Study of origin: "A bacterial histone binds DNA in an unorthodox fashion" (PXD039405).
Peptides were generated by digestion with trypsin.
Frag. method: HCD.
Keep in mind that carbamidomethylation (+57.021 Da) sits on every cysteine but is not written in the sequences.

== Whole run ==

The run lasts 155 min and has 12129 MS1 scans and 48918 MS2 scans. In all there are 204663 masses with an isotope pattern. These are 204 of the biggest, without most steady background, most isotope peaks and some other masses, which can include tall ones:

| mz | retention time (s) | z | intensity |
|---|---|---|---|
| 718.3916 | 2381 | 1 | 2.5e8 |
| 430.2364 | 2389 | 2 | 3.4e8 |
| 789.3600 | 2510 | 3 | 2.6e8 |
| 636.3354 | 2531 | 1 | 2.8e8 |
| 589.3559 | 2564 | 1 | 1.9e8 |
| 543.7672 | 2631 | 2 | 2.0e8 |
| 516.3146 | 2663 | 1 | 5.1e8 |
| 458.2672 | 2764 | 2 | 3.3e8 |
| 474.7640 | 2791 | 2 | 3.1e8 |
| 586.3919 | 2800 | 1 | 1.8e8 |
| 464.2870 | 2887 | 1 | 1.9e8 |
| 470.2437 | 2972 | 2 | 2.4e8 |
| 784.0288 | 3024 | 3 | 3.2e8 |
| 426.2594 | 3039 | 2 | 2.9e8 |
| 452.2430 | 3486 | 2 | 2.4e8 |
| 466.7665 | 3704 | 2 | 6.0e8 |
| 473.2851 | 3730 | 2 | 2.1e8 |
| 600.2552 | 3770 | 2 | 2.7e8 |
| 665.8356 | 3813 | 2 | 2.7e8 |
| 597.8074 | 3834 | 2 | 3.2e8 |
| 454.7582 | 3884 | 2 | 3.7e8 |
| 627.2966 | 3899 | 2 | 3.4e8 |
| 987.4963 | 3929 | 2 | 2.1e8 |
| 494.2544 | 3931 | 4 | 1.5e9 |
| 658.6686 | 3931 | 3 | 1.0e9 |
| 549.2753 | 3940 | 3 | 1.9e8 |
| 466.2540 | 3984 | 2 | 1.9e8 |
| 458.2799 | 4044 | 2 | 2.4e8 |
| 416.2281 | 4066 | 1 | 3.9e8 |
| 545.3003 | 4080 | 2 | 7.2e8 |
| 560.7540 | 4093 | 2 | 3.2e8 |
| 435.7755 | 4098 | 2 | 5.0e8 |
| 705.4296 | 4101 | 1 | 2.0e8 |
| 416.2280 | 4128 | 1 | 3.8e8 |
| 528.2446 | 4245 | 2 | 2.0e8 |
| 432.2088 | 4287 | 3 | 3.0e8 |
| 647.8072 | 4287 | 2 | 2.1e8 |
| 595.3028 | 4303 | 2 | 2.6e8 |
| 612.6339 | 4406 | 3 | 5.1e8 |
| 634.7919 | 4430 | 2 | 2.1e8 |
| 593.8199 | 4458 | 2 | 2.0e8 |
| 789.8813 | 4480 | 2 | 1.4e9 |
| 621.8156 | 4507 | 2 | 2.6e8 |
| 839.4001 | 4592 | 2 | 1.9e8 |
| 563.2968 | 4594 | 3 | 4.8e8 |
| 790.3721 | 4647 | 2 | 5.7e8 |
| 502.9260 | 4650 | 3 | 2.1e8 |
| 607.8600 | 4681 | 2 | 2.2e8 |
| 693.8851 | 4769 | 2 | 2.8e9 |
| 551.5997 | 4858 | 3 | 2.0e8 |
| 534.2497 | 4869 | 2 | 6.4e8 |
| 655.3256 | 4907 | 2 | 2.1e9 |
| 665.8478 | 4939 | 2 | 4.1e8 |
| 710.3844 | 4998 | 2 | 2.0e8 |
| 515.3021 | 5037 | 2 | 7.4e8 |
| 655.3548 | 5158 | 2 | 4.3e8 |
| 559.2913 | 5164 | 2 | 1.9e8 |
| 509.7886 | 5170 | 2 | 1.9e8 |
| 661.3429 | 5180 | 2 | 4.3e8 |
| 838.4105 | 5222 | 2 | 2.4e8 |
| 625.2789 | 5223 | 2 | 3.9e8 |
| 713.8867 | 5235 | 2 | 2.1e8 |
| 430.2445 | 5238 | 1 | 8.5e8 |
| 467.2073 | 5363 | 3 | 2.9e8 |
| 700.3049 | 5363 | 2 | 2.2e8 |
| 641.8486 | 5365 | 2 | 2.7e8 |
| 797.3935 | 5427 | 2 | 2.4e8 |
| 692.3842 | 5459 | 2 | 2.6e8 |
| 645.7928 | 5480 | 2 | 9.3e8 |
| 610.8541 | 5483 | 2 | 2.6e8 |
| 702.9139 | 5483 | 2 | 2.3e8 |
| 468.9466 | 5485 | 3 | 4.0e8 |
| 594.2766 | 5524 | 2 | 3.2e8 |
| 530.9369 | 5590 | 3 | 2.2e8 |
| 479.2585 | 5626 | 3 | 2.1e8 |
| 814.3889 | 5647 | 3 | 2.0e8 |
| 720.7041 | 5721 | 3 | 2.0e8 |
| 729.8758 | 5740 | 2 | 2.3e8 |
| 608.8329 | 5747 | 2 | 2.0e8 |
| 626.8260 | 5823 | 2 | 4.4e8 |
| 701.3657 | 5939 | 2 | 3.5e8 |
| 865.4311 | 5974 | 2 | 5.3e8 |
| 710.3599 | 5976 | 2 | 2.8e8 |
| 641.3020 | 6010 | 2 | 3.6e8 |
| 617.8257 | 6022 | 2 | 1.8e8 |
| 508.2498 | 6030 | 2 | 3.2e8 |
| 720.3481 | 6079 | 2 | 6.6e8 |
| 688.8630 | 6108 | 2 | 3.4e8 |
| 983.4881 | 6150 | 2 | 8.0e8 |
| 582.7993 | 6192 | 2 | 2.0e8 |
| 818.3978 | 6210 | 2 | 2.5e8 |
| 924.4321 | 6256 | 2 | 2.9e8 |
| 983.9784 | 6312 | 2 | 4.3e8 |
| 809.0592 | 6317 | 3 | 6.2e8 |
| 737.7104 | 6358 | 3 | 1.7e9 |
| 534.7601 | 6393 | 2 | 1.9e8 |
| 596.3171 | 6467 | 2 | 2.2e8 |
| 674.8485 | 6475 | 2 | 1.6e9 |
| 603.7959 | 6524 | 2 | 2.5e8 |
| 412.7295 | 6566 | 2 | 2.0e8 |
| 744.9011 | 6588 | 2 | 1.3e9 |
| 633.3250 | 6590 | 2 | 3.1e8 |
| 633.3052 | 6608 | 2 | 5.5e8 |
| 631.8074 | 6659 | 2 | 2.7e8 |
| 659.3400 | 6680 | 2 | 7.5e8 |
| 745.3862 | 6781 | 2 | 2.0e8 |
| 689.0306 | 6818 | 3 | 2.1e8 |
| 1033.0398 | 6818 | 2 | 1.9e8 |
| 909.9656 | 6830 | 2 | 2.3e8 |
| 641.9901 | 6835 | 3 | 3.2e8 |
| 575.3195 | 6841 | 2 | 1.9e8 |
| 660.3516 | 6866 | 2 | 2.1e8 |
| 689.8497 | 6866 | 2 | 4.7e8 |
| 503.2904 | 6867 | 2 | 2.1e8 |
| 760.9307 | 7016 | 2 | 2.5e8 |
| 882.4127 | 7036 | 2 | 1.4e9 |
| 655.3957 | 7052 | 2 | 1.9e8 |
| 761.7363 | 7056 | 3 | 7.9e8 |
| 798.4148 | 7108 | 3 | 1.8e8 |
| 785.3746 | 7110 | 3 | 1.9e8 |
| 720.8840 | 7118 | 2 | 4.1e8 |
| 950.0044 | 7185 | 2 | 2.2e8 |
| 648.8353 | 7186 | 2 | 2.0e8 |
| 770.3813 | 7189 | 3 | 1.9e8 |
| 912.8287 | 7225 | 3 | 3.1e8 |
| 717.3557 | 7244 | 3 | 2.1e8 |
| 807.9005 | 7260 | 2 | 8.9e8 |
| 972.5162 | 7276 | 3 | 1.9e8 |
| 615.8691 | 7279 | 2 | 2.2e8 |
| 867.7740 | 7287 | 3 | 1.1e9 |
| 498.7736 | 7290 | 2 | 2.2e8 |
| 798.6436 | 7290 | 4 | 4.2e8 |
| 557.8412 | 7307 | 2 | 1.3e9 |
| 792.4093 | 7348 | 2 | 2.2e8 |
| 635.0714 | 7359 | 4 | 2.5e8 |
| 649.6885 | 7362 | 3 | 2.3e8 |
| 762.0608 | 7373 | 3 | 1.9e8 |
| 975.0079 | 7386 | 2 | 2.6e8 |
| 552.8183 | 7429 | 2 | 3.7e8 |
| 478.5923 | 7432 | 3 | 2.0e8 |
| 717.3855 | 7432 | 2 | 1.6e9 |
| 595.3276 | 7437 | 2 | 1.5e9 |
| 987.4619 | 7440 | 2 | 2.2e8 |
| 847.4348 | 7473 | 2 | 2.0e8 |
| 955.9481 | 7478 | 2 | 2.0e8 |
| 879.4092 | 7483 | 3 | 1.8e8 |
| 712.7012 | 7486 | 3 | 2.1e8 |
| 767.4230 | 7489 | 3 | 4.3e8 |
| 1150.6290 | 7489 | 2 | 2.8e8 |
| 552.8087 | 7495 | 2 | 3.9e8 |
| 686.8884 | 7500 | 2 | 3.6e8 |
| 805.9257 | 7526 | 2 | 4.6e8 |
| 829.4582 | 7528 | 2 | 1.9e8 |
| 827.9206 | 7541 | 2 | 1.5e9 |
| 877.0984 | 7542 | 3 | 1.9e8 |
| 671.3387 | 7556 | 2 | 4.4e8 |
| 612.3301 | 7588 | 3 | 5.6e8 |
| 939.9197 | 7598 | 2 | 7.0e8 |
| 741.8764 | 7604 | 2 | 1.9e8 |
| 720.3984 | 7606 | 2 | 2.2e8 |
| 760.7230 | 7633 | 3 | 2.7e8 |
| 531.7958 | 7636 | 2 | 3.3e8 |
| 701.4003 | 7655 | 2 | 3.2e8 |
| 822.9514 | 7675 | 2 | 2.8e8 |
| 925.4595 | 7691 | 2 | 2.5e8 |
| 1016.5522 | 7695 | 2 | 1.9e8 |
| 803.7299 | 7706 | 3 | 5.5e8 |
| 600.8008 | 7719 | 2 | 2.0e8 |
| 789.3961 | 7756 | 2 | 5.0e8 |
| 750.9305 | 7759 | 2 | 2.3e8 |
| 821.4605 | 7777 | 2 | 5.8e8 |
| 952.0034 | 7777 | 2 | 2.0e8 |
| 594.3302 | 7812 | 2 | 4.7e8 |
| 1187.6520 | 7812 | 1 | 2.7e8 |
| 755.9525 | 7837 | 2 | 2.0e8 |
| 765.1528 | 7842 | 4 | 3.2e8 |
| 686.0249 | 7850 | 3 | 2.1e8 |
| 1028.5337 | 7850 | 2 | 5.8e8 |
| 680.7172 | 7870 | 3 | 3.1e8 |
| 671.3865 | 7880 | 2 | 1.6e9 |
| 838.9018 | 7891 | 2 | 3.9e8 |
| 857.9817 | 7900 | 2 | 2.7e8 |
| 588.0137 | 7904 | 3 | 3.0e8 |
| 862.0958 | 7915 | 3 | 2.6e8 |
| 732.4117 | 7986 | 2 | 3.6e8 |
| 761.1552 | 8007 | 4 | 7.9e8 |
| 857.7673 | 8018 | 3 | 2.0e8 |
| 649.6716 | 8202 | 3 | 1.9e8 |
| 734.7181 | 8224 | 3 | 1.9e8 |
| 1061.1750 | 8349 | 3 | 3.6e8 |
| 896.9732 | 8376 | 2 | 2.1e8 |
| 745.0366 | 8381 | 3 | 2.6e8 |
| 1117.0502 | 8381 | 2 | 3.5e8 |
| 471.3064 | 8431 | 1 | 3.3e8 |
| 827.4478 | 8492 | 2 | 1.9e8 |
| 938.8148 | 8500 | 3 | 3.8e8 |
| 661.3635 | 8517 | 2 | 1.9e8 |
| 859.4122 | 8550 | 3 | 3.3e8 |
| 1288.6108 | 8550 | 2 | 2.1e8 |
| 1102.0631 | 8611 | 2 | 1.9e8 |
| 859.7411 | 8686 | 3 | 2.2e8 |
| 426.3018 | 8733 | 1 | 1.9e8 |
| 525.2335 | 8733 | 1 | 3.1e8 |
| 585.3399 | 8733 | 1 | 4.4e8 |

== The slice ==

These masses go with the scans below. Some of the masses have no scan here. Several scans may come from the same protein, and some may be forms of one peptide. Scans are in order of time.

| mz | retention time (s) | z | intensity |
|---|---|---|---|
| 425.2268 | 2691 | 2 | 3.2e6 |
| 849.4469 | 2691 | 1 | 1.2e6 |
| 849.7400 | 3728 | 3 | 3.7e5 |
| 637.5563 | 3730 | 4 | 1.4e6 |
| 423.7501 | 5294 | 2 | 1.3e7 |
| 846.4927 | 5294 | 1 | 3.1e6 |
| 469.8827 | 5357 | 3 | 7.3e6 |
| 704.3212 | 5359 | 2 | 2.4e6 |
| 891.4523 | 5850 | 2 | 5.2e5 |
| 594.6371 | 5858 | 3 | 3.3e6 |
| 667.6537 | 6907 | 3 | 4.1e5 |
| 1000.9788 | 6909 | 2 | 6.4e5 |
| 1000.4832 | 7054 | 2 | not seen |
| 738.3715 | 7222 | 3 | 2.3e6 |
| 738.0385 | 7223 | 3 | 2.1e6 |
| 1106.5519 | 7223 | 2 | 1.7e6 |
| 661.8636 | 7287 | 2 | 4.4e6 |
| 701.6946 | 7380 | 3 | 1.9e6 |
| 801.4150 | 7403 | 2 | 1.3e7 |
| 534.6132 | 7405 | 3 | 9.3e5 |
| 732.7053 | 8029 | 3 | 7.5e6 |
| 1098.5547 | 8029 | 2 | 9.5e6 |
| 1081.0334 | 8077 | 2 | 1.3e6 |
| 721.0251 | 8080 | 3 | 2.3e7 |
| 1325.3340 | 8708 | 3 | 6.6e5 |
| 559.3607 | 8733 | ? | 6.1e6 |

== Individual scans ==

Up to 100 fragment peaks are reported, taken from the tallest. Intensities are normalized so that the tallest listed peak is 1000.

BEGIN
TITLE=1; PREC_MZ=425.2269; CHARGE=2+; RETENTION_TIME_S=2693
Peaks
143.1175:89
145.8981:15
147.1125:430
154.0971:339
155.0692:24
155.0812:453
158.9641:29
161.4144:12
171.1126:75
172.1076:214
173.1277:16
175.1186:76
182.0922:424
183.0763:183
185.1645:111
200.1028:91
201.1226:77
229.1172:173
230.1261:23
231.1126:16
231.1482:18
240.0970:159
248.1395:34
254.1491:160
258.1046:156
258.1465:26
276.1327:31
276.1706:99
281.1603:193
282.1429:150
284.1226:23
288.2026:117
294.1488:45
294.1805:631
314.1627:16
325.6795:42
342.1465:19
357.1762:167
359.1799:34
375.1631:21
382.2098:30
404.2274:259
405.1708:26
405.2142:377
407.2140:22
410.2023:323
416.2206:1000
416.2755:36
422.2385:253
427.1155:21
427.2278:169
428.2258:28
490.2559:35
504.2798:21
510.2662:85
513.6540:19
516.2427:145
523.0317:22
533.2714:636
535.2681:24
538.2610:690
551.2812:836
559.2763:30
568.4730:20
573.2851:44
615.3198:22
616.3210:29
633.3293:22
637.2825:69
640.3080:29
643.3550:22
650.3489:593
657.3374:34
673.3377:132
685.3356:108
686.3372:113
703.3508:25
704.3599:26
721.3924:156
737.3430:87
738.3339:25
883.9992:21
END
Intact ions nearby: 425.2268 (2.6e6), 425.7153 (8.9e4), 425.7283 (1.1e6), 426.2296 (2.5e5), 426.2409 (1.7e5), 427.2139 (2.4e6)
Rank 1: QAVEQFK (very high, 99%)
Protein: DegT/DnrJ/EryC1/StrS family protein (Bd2251, Q6MKX5)
Fragment assignments: 147.11 is y1; 294.18 is y2; 422.24 is y3; 551.28 is y4; 650.35 is y5; 325.68 is y5(2+); 721.39 is y6; 200.10 is b2; 276.17 is y2-H2O; 404.23 is y3-H2O; 405.21 is y3-NH3; 533.27 is y4-H2O; 633.33 is y5-NH3; 704.36 is y6-NH3; 182.09 is b2-H2O; 183.08 is b2-NH3; 281.16 is b3-H2O; 282.14 is b3-NH3; 410.20 is b4-H2O; 538.26 is b5-H2O; 685.34 is b6-H2O; 172.11 is a2; 416.22 is prec-H2O(2+); 143.12 is AV-CO internal; 171.11 is AV internal; 201.12 is VE-CO internal; 229.12 is VE internal; 248.14 is QF-CO internal; 276.13 is QF internal; 357.18 is VEQ internal

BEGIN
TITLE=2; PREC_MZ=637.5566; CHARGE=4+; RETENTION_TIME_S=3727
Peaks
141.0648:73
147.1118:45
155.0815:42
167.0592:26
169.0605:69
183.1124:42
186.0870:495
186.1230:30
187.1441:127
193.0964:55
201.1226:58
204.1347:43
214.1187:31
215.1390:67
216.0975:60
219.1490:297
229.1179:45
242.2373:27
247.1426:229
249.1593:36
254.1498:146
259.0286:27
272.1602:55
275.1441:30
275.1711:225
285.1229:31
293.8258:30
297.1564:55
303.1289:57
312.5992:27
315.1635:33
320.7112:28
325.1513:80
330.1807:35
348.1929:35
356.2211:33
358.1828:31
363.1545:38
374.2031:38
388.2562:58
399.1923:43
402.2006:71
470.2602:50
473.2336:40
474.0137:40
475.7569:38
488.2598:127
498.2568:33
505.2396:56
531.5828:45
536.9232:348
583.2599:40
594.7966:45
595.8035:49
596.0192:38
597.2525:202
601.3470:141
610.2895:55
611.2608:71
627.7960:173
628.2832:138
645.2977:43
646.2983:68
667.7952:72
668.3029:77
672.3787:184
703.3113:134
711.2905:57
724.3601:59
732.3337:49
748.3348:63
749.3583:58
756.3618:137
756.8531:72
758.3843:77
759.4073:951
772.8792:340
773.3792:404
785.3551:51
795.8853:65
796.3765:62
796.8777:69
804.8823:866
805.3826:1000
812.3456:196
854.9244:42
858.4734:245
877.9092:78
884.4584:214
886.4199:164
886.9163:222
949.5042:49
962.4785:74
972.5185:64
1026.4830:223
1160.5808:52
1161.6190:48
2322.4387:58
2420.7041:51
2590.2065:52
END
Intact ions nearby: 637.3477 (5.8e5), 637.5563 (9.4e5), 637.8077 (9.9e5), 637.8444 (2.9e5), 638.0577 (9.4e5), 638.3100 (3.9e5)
Rank 1: ANVGYGTIYPGAM(ox)SHQSGSAGHLAGK (high, 90%)
Protein: DegT/DnrJ/EryC1/StrS family protein (Bd2251, Q6MKX5)
Fragment assignments: 147.11 is y1; 204.13 is y2; 275.17 is y3; 388.26 is y4; 884.46 is y10; 756.36 is y16(2+); 804.88 is y17(2+); 536.92 is y17(3+); 886.42 is y18(2+); 186.09 is b2; 505.24 is b5; 186.12 is y2-H2O; 610.29 is y13-NH3(2+); 724.36 is y16-CH4SO(2+); 772.88 is y17-CH4SO(2+); 795.89 is y17-H2O(2+); 796.38 is y17-NH3(2+); 877.91 is y18-NH3(2+); 169.06 is b2-NH3; 325.15 is b4-NH3; 645.30 is b7-H2O; 758.38 is b8-H2O; 216.10 is GSA internal; 254.15 is GTI-H2O internal; 272.16 is GTI internal; 303.13 is SGSA internal; 773.38 is y17-CH4SO(2+)+i; 796.88 is y17-NH3(2+)+i; 805.38 is y17(2+)+i; 886.92 is y18(2+)+i
Probably co-isolated: ISTNVSAINAQR, 2+, precursor 637.35. Ions: 201.12 is b2; 488.26 is y4; 672.38 is y6; 759.41 is y7; 858.47 is y8; 972.52 is y9

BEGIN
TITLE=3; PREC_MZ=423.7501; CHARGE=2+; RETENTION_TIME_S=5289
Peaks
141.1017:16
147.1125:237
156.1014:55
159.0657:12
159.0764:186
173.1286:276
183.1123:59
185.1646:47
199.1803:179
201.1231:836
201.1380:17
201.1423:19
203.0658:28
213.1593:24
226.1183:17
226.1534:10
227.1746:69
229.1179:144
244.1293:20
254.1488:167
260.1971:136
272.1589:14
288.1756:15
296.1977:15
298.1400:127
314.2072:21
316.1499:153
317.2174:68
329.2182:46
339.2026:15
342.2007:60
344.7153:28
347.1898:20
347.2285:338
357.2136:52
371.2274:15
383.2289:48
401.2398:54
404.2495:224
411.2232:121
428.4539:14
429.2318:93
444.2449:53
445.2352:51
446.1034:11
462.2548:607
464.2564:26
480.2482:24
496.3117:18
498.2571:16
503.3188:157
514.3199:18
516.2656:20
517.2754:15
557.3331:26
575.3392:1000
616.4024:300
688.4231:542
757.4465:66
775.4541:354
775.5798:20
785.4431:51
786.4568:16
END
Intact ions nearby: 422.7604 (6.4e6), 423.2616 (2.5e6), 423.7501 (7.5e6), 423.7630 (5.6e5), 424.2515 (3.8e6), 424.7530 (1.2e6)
Rank 1: ASLIDSLK (very high, 99%)
Protein: DegT/DnrJ/EryC1/StrS family protein (Bd2251, Q6MKX5)
Fragment assignments: 147.11 is y1; 260.20 is y2; 347.23 is y3; 462.25 is y4; 575.34 is y5; 288.18 is y5(2+); 688.42 is y6; 344.72 is y6(2+); 775.45 is y7; 159.08 is b2; 272.16 is b3; 329.22 is y3-H2O; 444.24 is y4-H2O; 557.33 is y5-H2O; 757.45 is y7-H2O; 254.15 is b3-H2O; 173.13 is SL-CO internal; 183.11 is SL-H2O internal; 199.18 is LI-CO internal; 201.12 is SL internal; 203.07 is DS internal; 227.17 is LI internal; 229.12 is ID internal; 296.20 is SLI-H2O internal; 298.14 is IDS-H2O internal; 314.21 is SLI internal; 316.15 is IDS internal; 342.20 is LID internal; 429.23 is SLID internal

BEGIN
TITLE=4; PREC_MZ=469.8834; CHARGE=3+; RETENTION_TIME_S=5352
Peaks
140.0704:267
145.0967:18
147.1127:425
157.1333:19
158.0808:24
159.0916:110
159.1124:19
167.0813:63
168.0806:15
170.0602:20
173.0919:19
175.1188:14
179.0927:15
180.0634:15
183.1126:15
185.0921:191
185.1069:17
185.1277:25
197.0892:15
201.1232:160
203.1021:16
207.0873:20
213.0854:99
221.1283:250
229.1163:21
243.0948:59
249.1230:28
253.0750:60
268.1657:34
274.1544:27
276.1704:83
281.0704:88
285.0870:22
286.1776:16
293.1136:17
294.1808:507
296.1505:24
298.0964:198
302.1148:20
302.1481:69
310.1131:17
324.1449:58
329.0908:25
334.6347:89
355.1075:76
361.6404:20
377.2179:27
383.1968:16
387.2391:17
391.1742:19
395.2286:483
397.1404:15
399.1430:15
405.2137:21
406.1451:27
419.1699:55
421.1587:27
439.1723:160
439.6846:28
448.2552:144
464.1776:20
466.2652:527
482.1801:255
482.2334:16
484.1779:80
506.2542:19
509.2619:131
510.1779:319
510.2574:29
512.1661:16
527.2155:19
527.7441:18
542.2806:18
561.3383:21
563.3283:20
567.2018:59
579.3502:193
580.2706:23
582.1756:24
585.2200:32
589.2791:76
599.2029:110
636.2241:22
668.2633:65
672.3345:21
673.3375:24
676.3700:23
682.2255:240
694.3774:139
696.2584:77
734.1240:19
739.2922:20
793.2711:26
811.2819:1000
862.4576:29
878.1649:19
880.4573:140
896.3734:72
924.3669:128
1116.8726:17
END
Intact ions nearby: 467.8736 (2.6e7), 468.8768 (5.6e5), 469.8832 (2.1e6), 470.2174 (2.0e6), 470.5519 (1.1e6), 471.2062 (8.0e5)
Rank 1: ETCHWDLATFK (very high, 99%)
Protein: DegT/DnrJ/EryC1/StrS family protein (Bd2251, Q6MKX5)
Fragment assignments: 147.11 is y1; 294.18 is y2; 395.23 is y3; 466.27 is y4; 579.35 is y5; 694.38 is y6; 880.46 is y7; 509.26 is y8(2+); 589.28 is y9(2+); 276.17 is y2-H2O; 377.22 is y3-H2O; 448.26 is y4-H2O; 561.34 is y5-H2O; 676.37 is y6-H2O; 580.27 is y9-H2O(2+); 213.09 is b2-H2O; 510.18 is b4-H2O; 696.26 is b5-H2O; 811.28 is b6-H2O; 406.15 is b6-H2O(2+); 924.37 is b7-H2O; 203.10 is a2; 145.10 is AT-CO internal; 157.13 is LA-CO internal; 173.09 is AT internal; 185.13 is LA internal; 201.12 is DL-CO internal; 221.13 is TF-CO internal; 229.12 is DL internal; 249.12 is TF internal; 268.17 is LAT-H2O internal; 286.18 is LAT internal; 296.15 is HW-CO internal; 298.10 is CH internal; 302.11 is WD internal; 324.14 is HW internal; 399.14 is TCH internal; 439.17 is HWD internal; 484.18 is CHW internal; 585.22 is TCHW internal; 599.20 is CHWD internal; 159.09 is immonium W

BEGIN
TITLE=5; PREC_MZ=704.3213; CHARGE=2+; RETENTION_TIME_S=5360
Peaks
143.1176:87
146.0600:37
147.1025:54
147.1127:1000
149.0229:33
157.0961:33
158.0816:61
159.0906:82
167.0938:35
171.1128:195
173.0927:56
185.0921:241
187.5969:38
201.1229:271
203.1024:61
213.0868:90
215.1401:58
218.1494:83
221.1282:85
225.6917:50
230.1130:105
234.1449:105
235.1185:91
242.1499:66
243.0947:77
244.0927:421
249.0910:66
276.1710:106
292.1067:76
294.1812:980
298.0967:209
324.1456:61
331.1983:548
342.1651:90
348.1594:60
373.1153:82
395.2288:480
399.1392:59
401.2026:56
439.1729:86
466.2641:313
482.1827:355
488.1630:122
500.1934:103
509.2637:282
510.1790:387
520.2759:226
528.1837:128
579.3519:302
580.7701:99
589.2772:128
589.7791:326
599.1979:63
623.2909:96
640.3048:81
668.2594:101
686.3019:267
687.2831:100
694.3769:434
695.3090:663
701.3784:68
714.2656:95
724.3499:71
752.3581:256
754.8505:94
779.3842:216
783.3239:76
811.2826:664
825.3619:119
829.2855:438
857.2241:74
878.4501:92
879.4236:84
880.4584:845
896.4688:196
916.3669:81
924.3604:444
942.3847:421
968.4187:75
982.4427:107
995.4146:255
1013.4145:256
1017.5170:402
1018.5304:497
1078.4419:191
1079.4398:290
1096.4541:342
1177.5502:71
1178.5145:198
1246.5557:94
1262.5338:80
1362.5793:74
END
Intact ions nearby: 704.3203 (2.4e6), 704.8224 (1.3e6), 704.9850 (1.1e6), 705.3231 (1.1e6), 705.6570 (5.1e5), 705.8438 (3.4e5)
The same neutral mass as scan 4, at another charge and at about the same time. Recurring here: scan 4's y2, y3, y4, y5, y6, y7, y8(2+) and y9(2+).
Rank 1: ETCHWDLATFK (very high, 99%)
Protein: DegT/DnrJ/EryC1/StrS family protein (Bd2251, Q6MKX5)
Fragment assignments: 147.11 is y1; 294.18 is y2; 395.23 is y3; 466.26 is y4; 579.35 is y5; 694.38 is y6; 880.46 is y7; 1017.52 is y8; 509.26 is y8(2+); 1177.55 is y9; 589.28 is y9(2+); 528.18 is b4; 714.27 is b5; 829.29 is b6; 942.38 is b7; 1013.41 is b8; 276.17 is y2-H2O; 580.77 is y9-NH3(2+); 213.09 is b2-H2O; 373.12 is b3-H2O; 510.18 is b4-H2O; 811.28 is b6-H2O; 924.36 is b7-H2O; 995.41 is b8-H2O; 1096.45 is b9-H2O; 203.10 is a2; 500.19 is a4; 695.31 is prec-H2O(2+); 173.09 is AT internal; 298.10 is CH internal; 324.15 is HW internal; 401.20 is DLAT internal; 439.17 is HWD internal; 159.09 is immonium W

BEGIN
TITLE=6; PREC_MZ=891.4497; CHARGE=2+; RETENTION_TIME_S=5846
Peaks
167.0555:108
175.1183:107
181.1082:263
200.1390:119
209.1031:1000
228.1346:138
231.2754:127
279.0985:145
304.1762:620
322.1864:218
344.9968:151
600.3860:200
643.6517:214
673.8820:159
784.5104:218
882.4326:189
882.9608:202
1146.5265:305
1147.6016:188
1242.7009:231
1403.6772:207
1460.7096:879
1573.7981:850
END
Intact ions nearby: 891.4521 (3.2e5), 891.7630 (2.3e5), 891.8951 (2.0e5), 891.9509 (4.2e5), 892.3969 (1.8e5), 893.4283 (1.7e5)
Rank 1: HAIGCAN(deam)GTDAIQIALR (moderate, 70%)
Protein: DegT/DnrJ/EryC1/StrS family protein (Bd2251, Q6MKX5), if the peptide is right
Fragment assignments: 175.12 is y1; 600.39 is y5; 784.51 is y7; 1403.68 is y13; 1460.71 is y14; 1573.80 is y15; 209.10 is b2; 322.19 is b3; 304.18 is b3-H2O; 181.11 is a2

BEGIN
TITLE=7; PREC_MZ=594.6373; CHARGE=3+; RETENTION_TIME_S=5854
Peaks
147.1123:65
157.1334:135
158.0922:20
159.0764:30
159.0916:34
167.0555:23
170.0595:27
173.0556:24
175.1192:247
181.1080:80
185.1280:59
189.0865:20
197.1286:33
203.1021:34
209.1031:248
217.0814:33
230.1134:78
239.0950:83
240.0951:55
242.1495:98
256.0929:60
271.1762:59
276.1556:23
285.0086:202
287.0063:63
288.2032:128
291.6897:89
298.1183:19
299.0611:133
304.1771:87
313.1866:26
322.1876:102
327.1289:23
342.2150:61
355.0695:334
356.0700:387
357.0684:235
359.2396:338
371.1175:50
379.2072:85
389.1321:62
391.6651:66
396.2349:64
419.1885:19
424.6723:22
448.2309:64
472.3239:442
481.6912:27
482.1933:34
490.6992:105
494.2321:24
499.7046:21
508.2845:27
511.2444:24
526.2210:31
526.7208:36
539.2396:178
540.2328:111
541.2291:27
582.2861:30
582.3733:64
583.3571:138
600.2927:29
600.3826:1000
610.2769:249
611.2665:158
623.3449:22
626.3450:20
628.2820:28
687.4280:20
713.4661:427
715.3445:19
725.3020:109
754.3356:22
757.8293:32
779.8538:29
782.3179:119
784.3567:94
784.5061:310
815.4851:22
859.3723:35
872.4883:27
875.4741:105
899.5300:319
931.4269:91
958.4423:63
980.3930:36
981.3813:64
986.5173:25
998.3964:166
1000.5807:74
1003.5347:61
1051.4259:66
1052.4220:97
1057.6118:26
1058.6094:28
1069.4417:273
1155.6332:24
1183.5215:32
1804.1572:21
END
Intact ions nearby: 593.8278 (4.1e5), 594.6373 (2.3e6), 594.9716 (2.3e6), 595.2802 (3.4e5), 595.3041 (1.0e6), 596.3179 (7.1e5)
Rank 1: HAIGCAN(deam)GTDAIQIALR (very high, 98%)
Protein: DegT/DnrJ/EryC1/StrS family protein (Bd2251, Q6MKX5)
Fragment assignments: 175.12 is y1; 288.20 is y2; 359.24 is y3; 472.32 is y4; 600.38 is y5; 713.47 is y6; 784.51 is y7; 899.53 is y8; 1000.58 is y9; 1057.61 is y10; 209.10 is b2; 322.19 is b3; 379.21 is b4; 539.24 is b5; 610.28 is b6; 725.30 is b7; 782.32 is b8; 391.67 is b8(2+); 998.40 is b10; 499.70 is b10(2+); 1069.44 is b11; 158.09 is y1-NH3; 271.18 is y2-NH3; 342.22 is y3-NH3; 583.36 is y5-NH3; 304.18 is b3-H2O; 980.39 is b10-H2O; 981.38 is b10-NH3; 490.70 is b10-H2O(2+); 1051.43 is b11-H2O; 1052.42 is b11-NH3; 526.22 is b11-H2O(2+); 181.11 is a2; 511.24 is a5; 157.13 is AI-CO internal; 159.08 is GT internal; 173.06 is N(deam)G internal; 185.13 is AI internal; 189.09 is TD-CO internal; 217.08 is TD internal; 242.15 is IQ internal; 313.19 is AIQ internal; 389.13 is N(deam)GTD internal; 526.72 is b11-H2O(2+)+i; 1058.61 is y10+i

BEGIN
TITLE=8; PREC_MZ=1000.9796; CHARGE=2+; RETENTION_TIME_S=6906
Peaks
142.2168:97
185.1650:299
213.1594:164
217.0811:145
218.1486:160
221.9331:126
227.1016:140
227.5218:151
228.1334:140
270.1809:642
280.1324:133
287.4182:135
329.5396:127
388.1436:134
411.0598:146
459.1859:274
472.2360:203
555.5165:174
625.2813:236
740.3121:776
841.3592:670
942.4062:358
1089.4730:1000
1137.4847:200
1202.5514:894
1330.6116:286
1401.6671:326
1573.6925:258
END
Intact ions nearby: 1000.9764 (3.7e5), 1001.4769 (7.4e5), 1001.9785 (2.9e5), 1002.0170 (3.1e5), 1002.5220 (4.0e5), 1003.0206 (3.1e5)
Rank 1: VLGASGDAGAIFTTN(deam)DEYAK (very high, 98%)
Protein: DegT/DnrJ/EryC1/StrS family protein (Bd2251, Q6MKX5)
Fragment assignments: 218.15 is y2; 625.28 is y5; 740.31 is y6; 841.36 is y7; 942.41 is y8; 1089.47 is y9; 1202.55 is y10; 1330.61 is y12; 1401.67 is y13; 1573.69 is y15; 213.16 is b2; 270.18 is b3; 185.17 is a2; 217.08 is TN(deam) internal

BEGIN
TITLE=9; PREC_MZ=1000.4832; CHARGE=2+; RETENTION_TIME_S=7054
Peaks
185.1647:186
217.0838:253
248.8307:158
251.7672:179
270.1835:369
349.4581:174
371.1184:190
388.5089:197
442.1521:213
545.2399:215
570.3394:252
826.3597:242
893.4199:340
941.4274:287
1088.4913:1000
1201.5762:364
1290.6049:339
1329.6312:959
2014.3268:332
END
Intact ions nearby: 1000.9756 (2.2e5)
Compared with scan 8, this peptide measures about 0.99 Da lighter. Recurring here: that scan's b3. Shifted by that mass: that scan's y8 to 941.43, y9 to 1088.49, y10 to 1201.58, y12 to 1329.63.
Rank 1: VLGASGDAGAIFTTNDEYAK (high, 90%)
Protein: DegT/DnrJ/EryC1/StrS family protein (Bd2251, Q6MKX5)
Fragment assignments: 941.43 is y8; 1088.49 is y9; 1201.58 is y10; 1329.63 is y12; 270.18 is b3; 185.16 is a2

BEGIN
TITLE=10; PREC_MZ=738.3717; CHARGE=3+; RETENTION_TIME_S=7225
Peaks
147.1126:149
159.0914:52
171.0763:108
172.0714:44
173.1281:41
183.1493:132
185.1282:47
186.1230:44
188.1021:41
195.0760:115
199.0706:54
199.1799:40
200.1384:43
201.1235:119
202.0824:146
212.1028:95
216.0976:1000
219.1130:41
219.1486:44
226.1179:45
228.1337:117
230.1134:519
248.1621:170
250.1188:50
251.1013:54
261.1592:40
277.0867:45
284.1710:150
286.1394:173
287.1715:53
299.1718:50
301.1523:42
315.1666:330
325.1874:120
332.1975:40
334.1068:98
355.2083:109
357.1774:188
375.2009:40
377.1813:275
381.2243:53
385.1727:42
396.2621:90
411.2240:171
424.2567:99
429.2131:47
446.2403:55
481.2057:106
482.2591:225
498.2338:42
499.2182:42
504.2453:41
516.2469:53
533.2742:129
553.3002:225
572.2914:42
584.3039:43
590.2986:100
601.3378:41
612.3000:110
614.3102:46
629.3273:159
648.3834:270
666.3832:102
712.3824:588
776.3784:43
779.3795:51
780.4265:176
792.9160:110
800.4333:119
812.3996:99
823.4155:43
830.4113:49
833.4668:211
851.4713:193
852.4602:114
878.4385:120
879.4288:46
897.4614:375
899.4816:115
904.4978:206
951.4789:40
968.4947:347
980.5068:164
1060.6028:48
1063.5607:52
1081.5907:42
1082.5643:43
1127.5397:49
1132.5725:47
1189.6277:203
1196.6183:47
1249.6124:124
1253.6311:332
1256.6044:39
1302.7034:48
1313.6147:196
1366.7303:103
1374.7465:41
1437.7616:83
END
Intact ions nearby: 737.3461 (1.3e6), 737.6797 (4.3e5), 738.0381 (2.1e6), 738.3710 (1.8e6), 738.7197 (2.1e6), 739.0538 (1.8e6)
Rank 1: TQFVGGPIVGEM(ox)EANLAAYTK at M+1 (very high, 99%)
Protein: DegT/DnrJ/EryC1/StrS family protein (Bd2251, Q6MKX5)
Fragment assignments: 147.11 is y1; 248.16 is y2; 411.22 is y3; 482.26 is y4; 553.30 is y5; 666.38 is y6; 780.43 is y7; 851.47 is y8; 980.51 is y9; 1127.54 is y10; 1256.60 is y11; 1313.61 is y12; 230.11 is b2; 377.18 is b3; 533.27 is b5; 590.30 is b6; 800.43 is b8; 648.38 is y6-H2O; 325.19 is y6-NH3(2+); 833.47 is y8-H2O; 1249.61 is y12-CH4SO; 212.10 is b2-H2O; 516.25 is b5-NH3; 572.29 is b6-H2O; 286.14 is VGE internal; 299.17 is ANL internal; 334.11 is GEM(ox) internal; 375.20 is QFV internal

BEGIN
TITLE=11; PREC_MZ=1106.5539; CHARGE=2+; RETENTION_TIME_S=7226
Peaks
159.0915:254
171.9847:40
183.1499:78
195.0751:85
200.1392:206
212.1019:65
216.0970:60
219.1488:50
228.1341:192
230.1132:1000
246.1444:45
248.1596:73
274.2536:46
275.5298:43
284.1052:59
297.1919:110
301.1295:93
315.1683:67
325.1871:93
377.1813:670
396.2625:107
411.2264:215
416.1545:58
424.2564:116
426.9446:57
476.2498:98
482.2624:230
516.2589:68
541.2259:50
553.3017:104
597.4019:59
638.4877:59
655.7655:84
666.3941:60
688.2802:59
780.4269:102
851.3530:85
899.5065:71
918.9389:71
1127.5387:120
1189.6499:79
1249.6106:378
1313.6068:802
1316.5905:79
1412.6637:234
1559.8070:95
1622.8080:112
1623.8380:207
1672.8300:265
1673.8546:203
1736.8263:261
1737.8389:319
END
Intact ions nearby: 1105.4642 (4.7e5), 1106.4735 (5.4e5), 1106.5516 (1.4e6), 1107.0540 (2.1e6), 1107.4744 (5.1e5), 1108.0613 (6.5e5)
Rank 1: TQFVGGPIVGEM(ox)EANLAAYTK (very high, 99%)
Protein: DegT/DnrJ/EryC1/StrS family protein (Bd2251, Q6MKX5)
Fragment assignments: 248.16 is y2; 411.23 is y3; 482.26 is y4; 553.30 is y5; 666.39 is y6; 780.43 is y7; 1127.54 is y10; 1313.61 is y12; 1412.66 is y13; 1622.81 is y15; 1736.83 is y17; 230.11 is b2; 377.18 is b3; 476.25 is b4; 899.51 is b9; 1249.61 is y12-CH4SO; 212.10 is b2-H2O; 200.14 is NL-CO internal; 228.13 is NL internal; 325.19 is GGPI internal; 1737.84 is y17+i

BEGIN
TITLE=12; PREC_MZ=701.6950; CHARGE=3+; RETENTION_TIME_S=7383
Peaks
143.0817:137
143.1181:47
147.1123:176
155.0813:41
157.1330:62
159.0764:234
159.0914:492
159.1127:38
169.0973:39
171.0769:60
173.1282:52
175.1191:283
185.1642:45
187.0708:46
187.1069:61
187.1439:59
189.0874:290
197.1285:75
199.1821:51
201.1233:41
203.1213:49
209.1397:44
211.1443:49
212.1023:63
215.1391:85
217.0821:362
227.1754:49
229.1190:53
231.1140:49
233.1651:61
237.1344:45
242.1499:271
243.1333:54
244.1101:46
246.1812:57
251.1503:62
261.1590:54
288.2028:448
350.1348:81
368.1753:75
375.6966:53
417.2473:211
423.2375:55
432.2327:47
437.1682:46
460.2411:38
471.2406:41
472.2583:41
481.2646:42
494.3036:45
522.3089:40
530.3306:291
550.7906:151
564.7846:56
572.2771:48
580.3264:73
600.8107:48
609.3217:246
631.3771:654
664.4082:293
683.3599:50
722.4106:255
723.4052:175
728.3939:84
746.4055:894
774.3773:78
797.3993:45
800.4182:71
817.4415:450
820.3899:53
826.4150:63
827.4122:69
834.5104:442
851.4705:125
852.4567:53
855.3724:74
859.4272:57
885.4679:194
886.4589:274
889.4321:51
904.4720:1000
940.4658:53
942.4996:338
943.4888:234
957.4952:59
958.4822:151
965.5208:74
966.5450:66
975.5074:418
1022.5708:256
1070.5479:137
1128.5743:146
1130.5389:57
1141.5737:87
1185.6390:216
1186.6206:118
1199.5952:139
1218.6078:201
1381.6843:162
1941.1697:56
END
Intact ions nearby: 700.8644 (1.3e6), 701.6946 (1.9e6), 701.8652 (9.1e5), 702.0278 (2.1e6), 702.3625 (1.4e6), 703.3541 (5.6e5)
Rank 1: AAVMVHLYGWASADTLEIR (very high, 99%)
Protein: DegT/DnrJ/EryC1/StrS family protein (Bd2251, Q6MKX5)
Fragment assignments: 175.12 is y1; 288.20 is y2; 417.25 is y3; 530.33 is y4; 631.38 is y5; 746.41 is y6; 817.44 is y7; 904.47 is y8; 975.51 is y9; 1218.61 is y11; 1381.68 is y12; 143.08 is b2; 242.15 is b3; 472.26 is b5; 609.32 is b6; 722.41 is b7; 885.47 is b8; 942.50 is b9; 1128.57 is b10; 564.78 is b10(2+); 1199.60 is b11; 728.39 is y6-H2O; 800.42 is y7-NH3; 886.46 is y8-H2O; 957.50 is y9-H2O; 958.48 is y9-NH3; 600.81 is y11-H2O(2+); 159.08 is AS internal; 187.07 is AD internal; 187.14 is TL-CO internal; 189.09 is DT-CO internal; 197.13 is TL-H2O internal; 203.12 is VM-CO internal; 209.14 is VH-CO internal; 215.14 is TL internal; 217.08 is DT internal; 231.11 is VM internal; 237.13 is VH internal; 243.13 is LE internal; 244.11 is GW internal; 251.15 is HL internal; 368.18 is MVH internal; 159.09 is immonium W

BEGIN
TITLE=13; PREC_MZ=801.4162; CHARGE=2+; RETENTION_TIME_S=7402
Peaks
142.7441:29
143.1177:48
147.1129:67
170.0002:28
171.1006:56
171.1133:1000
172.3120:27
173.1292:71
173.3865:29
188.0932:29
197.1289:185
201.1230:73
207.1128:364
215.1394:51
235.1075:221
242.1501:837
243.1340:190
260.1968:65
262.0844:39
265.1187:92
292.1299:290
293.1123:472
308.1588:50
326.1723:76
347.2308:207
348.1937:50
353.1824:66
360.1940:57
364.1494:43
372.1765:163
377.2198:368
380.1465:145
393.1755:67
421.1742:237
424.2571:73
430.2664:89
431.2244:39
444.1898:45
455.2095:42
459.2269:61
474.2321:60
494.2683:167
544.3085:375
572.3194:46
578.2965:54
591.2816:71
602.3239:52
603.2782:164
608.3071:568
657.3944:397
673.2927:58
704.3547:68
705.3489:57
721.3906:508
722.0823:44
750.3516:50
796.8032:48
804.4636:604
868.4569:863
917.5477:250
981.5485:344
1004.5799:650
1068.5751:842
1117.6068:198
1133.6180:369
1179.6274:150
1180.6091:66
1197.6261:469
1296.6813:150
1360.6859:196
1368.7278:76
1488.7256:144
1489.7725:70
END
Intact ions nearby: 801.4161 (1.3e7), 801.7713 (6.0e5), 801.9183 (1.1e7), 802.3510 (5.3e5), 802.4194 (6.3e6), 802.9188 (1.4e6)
Rank 1: IGAYESLFLNM(ox)SLK (very high, 99%)
Protein: DegT/DnrJ/EryC1/StrS family protein (Bd2251, Q6MKX5)
Fragment assignments: 147.11 is y1; 260.20 is y2; 347.23 is y3; 494.27 is y4; 608.31 is y5; 721.39 is y6; 868.46 is y7; 981.55 is y8; 1068.58 is y9; 1197.63 is y10; 1360.69 is y11; 1488.73 is y13; 171.11 is b2; 242.15 is b3; 430.27 is y4-CH4SO; 544.31 is y5-CH4SO; 591.28 is y5-NH3; 657.39 is y6-CH4SO; 804.46 is y7-CH4SO; 917.55 is y8-CH4SO; 1004.58 is y9-CH4SO; 1133.62 is y10-CH4SO; 1296.68 is y11-CH4SO; 603.28 is b6-H2O; 143.12 is a2; 173.13 is SL-CO internal; 201.12 is SL internal; 207.11 is AY-CO internal; 235.11 is AY internal; 262.08 is NM(ox) internal; 265.12 is YE-CO internal; 292.13 is GAY internal; 293.11 is YE internal; 348.19 is SLF internal; 364.15 is AYE internal; 380.15 is YES internal; 421.17 is GAYE internal

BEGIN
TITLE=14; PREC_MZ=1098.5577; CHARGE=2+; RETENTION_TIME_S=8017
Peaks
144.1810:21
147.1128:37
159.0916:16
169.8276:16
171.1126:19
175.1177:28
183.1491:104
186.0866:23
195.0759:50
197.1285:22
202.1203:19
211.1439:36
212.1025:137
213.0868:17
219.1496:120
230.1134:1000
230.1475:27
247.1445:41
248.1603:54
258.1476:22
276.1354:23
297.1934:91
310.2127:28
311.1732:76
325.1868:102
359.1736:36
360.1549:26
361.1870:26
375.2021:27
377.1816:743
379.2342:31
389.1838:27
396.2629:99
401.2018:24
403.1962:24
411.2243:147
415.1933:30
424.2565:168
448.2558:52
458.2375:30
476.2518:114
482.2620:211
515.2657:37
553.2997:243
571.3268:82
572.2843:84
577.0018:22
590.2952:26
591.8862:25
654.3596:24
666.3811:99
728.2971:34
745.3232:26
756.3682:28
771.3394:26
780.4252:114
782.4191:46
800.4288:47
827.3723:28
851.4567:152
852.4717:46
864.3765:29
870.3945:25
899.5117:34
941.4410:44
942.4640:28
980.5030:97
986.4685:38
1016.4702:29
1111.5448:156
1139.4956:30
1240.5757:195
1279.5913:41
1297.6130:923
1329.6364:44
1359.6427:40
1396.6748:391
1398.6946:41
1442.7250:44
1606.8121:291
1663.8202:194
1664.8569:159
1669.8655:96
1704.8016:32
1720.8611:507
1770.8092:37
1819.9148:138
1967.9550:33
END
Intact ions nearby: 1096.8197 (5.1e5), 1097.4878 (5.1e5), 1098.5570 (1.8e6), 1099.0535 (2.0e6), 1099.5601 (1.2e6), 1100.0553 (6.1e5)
Relative to scan 11, this peptide measures about 15.99 Da lighter. The peaks in common include scan 11's b3, b4, y2, y3, y4, y5, y6 and y7. Moved by the same mass: that scan's y10 to 1111.54, y12 to 1297.61, y13 to 1396.67, y15 to 1606.81, y17 to 1720.86.
Rank 1: TQFVGGPIVGEMEANLAAYTK (very high, 99%)
Protein: DegT/DnrJ/EryC1/StrS family protein (Bd2251, Q6MKX5)
Fragment assignments: 147.11 is y1; 248.16 is y2; 411.22 is y3; 482.26 is y4; 553.30 is y5; 666.38 is y6; 780.43 is y7; 851.46 is y8; 980.50 is y9; 1111.54 is y10; 1240.58 is y11; 1297.61 is y12; 1396.67 is y13; 1606.81 is y15; 1663.82 is y16; 1720.86 is y17; 1819.91 is y18; 230.11 is b2; 377.18 is b3; 476.25 is b4; 590.30 is b6; 800.43 is b8; 230.15 is y2-H2O; 1279.59 is y12-H2O; 212.10 is b2-H2O; 213.09 is b2-NH3; 359.17 is b3-H2O; 360.15 is b3-NH3; 458.24 is b4-H2O; 515.27 is b5-H2O; 572.28 is b6-H2O; 782.42 is b8-H2O; 202.12 is a2; 448.26 is a4; 183.15 is PI-CO internal; 186.09 is AN internal; 211.14 is PI internal; 219.15 is FV-CO internal; 247.14 is FV internal; 276.14 is QF internal; 310.21 is PIV internal; 311.17 is VGGP internal; 325.19 is GGPI internal; 361.19 is FVGG internal; 375.20 is QFV internal

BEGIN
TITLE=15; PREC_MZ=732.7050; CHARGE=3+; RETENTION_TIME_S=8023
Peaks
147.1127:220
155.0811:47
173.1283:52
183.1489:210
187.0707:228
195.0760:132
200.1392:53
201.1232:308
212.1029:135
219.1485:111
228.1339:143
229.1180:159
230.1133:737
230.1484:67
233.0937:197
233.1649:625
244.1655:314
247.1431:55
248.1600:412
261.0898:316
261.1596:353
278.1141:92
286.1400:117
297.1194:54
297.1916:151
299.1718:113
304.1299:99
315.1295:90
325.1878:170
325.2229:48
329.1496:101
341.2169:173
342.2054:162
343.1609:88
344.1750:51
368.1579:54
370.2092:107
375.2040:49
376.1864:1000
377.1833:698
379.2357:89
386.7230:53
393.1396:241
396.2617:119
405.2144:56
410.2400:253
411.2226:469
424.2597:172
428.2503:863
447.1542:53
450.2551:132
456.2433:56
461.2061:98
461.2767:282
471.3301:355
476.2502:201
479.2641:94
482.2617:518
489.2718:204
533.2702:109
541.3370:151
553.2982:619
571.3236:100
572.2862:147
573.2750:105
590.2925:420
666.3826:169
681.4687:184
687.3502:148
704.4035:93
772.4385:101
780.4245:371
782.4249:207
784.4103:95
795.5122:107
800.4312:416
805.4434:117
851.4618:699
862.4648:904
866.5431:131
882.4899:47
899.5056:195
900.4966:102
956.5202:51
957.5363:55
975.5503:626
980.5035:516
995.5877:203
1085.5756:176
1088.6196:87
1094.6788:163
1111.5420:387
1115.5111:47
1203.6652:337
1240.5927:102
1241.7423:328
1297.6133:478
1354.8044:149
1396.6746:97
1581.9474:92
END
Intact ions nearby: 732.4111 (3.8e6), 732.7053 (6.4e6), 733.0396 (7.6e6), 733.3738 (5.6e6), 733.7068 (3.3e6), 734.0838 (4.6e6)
Same neutral mass as scan 14, at another charge and at about the same time. Shared peaks include that scan's y6, y7, y8, y9, y10, y11, y12 and y13.
Rank 1: TQFVGGPIVGEMEANLAAYTK (very high, 99%)
Protein: DegT/DnrJ/EryC1/StrS family protein (Bd2251, Q6MKX5)
Fragment assignments: 147.11 is y1; 248.16 is y2; 411.22 is y3; 482.26 is y4; 553.30 is y5; 666.38 is y6; 780.42 is y7; 851.46 is y8; 980.50 is y9; 1111.54 is y10; 1240.59 is y11; 1297.61 is y12; 1396.67 is y13; 230.11 is b2; 377.18 is b3; 476.25 is b4; 533.27 is b5; 590.29 is b6; 687.35 is b7; 800.43 is b8; 899.51 is b9; 956.52 is b10; 230.15 is y2-H2O; 212.10 is b2-H2O; 572.29 is b6-H2O; 782.42 is b8-H2O; 772.44 is a8; 155.08 is GP internal; 187.07 is GE internal; 200.14 is NL-CO internal; 219.15 is FV-CO internal; 228.13 is NL internal; 233.09 is EM-CO internal; 247.14 is FV internal; 261.09 is EM internal; 286.14 is VGE internal; 297.12 is EAN-H2O internal; 299.17 is ANL internal; 315.13 is EAN internal; 325.19 is GGPI internal; 370.21 is ANLA internal; 375.20 is QFV internal; 447.15 is GEME internal

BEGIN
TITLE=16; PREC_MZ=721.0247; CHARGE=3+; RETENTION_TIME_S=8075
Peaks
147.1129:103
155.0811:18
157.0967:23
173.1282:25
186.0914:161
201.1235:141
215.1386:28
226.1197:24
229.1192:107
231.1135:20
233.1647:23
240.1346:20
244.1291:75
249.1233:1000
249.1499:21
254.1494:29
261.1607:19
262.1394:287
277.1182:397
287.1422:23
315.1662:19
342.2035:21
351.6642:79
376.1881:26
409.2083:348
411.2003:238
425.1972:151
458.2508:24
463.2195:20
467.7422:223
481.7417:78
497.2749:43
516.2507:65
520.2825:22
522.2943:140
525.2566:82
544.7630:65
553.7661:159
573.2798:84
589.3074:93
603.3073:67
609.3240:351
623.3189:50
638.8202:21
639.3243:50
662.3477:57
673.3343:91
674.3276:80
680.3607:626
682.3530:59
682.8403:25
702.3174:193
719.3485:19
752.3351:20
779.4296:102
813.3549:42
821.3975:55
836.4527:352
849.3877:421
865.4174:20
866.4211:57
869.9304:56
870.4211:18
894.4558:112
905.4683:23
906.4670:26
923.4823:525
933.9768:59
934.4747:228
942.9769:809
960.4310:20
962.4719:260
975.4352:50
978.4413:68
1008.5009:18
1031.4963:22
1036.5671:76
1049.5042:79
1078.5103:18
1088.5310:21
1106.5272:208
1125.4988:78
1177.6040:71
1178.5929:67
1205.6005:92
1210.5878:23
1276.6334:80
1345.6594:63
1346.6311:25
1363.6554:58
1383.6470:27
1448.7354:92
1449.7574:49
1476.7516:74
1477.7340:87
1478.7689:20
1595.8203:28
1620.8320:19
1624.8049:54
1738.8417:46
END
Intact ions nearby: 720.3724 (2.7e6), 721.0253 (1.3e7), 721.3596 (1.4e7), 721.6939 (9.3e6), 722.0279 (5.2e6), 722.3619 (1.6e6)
Rank 1: FEPGFRDEFLSGVASLFDK (very high, 99%)
Protein: DegT/DnrJ/EryC1/StrS family protein (Bd2251, Q6MKX5)
Fragment assignments: 147.11 is y1; 262.14 is y2; 409.21 is y3; 522.29 is y4; 609.32 is y5; 680.36 is y6; 779.43 is y7; 836.45 is y8; 923.48 is y9; 1036.57 is y10; 894.46 is y16(2+); 942.98 is y17(2+); 277.12 is b2; 849.39 is b7; 425.20 is b7(2+); 1125.50 is b9; 244.13 is y2-H2O; 662.35 is y6-H2O; 905.47 is y9-H2O; 933.98 is y17-H2O(2+); 249.12 is a2; 821.40 is a7; 155.08 is PG internal; 157.10 is GV internal; 173.13 is LS-CO internal; 201.12 is LS internal; 233.16 is FL-CO internal; 261.16 is FL internal; 315.17 is SGVA internal; 376.19 is LFD internal; 458.25 is PGFR internal; 463.22 is SLFD internal; 573.28 is PGFRD internal; 702.32 is PGFRDE internal

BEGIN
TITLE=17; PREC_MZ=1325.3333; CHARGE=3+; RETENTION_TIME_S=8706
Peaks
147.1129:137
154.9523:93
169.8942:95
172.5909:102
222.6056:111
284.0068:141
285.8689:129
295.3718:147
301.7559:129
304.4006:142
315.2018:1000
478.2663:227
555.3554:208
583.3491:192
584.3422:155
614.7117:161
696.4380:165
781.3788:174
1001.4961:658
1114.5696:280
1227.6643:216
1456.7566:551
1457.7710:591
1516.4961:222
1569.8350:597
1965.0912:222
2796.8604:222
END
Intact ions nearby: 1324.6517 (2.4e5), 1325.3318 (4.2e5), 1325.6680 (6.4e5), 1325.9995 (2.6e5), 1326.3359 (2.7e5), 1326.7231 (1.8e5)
Rank 1: EAGVLLIEDGAQCFGTEIDGQSILGTALISTTSFYPAK at M+1 (high, 90%)
Protein: DegT/DnrJ/EryC1/StrS family protein (Bd2251, Q6MKX5)
Fragment assignments: 147.11 is y1; 315.20 is y3; 478.27 is y4; 1001.50 is y9; 1114.57 is y10; 1227.66 is y11; 1456.76 is y14; 1569.84 is y15; 583.35 is b6; 696.44 is b7; 1457.77 is y14+i

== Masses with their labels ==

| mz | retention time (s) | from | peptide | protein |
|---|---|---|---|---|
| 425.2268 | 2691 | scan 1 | QAVEQFK | DegT/DnrJ/EryC1/StrS family protein (Q6MKX5) |
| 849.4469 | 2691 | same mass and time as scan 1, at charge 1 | QAVEQFK | DegT/DnrJ/EryC1/StrS family protein (Q6MKX5) |
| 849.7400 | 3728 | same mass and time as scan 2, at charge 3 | ANVGYGTIYPGAM(ox)SHQSGSAGHLAGK | DegT/DnrJ/EryC1/StrS family protein (Q6MKX5) |
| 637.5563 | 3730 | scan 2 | ANVGYGTIYPGAM(ox)SHQSGSAGHLAGK | DegT/DnrJ/EryC1/StrS family protein (Q6MKX5) |
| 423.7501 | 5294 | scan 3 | ASLIDSLK | DegT/DnrJ/EryC1/StrS family protein (Q6MKX5) |
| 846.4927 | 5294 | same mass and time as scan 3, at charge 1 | ASLIDSLK | DegT/DnrJ/EryC1/StrS family protein (Q6MKX5) |
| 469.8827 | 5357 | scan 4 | ETCHWDLATFK | DegT/DnrJ/EryC1/StrS family protein (Q6MKX5) |
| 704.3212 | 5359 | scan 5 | ETCHWDLATFK | DegT/DnrJ/EryC1/StrS family protein (Q6MKX5) |
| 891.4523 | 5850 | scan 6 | HAIGCAN(deam)GTDAIQIALR (uncertain) | DegT/DnrJ/EryC1/StrS family protein (Q6MKX5), if the peptide is right |
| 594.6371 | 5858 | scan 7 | HAIGCAN(deam)GTDAIQIALR | DegT/DnrJ/EryC1/StrS family protein (Q6MKX5) |
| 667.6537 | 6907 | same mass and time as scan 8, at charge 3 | VLGASGDAGAIFTTN(deam)DEYAK | DegT/DnrJ/EryC1/StrS family protein (Q6MKX5) |
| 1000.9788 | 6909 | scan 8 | VLGASGDAGAIFTTN(deam)DEYAK | DegT/DnrJ/EryC1/StrS family protein (Q6MKX5) |
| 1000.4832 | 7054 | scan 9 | VLGASGDAGAIFTTNDEYAK | DegT/DnrJ/EryC1/StrS family protein (Q6MKX5) |
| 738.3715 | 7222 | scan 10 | TQFVGGPIVGEM(ox)EANLAAYTK at M+1 | DegT/DnrJ/EryC1/StrS family protein (Q6MKX5) |
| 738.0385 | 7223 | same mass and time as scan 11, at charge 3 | TQFVGGPIVGEM(ox)EANLAAYTK | DegT/DnrJ/EryC1/StrS family protein (Q6MKX5) |
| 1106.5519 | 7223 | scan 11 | TQFVGGPIVGEM(ox)EANLAAYTK | DegT/DnrJ/EryC1/StrS family protein (Q6MKX5) |
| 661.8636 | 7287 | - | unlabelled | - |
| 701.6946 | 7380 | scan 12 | AAVMVHLYGWASADTLEIR | DegT/DnrJ/EryC1/StrS family protein (Q6MKX5) |
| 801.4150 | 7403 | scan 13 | IGAYESLFLNM(ox)SLK | DegT/DnrJ/EryC1/StrS family protein (Q6MKX5) |
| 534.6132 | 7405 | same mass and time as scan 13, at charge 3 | IGAYESLFLNM(ox)SLK | DegT/DnrJ/EryC1/StrS family protein (Q6MKX5) |
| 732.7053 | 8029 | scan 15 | TQFVGGPIVGEMEANLAAYTK | DegT/DnrJ/EryC1/StrS family protein (Q6MKX5) |
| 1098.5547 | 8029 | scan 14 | TQFVGGPIVGEMEANLAAYTK | DegT/DnrJ/EryC1/StrS family protein (Q6MKX5) |
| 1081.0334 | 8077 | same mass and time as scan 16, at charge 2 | FEPGFRDEFLSGVASLFDK | DegT/DnrJ/EryC1/StrS family protein (Q6MKX5) |
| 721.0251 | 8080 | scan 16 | FEPGFRDEFLSGVASLFDK | DegT/DnrJ/EryC1/StrS family protein (Q6MKX5) |
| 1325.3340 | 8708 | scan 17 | EAGVLLIEDGAQCFGTEIDGQSILGTALISTTSFYPAK at M+1 | DegT/DnrJ/EryC1/StrS family protein (Q6MKX5) |
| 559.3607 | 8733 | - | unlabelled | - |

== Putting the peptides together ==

- Scans 1, 2, 3, 4, 5, 7, 8, 9, 10, 11, 12, 13, 14, 15, 16 and 17: 11 peptides of DegT/DnrJ/EryC1/StrS family protein (Bd2251, Q6MKX5). These scans cover residues 37-76, 79-95, 134-151, 154-172, 177-234, 259-272, 323-330 and 332-357 of its 395 residues. Scan 6 may belong here too.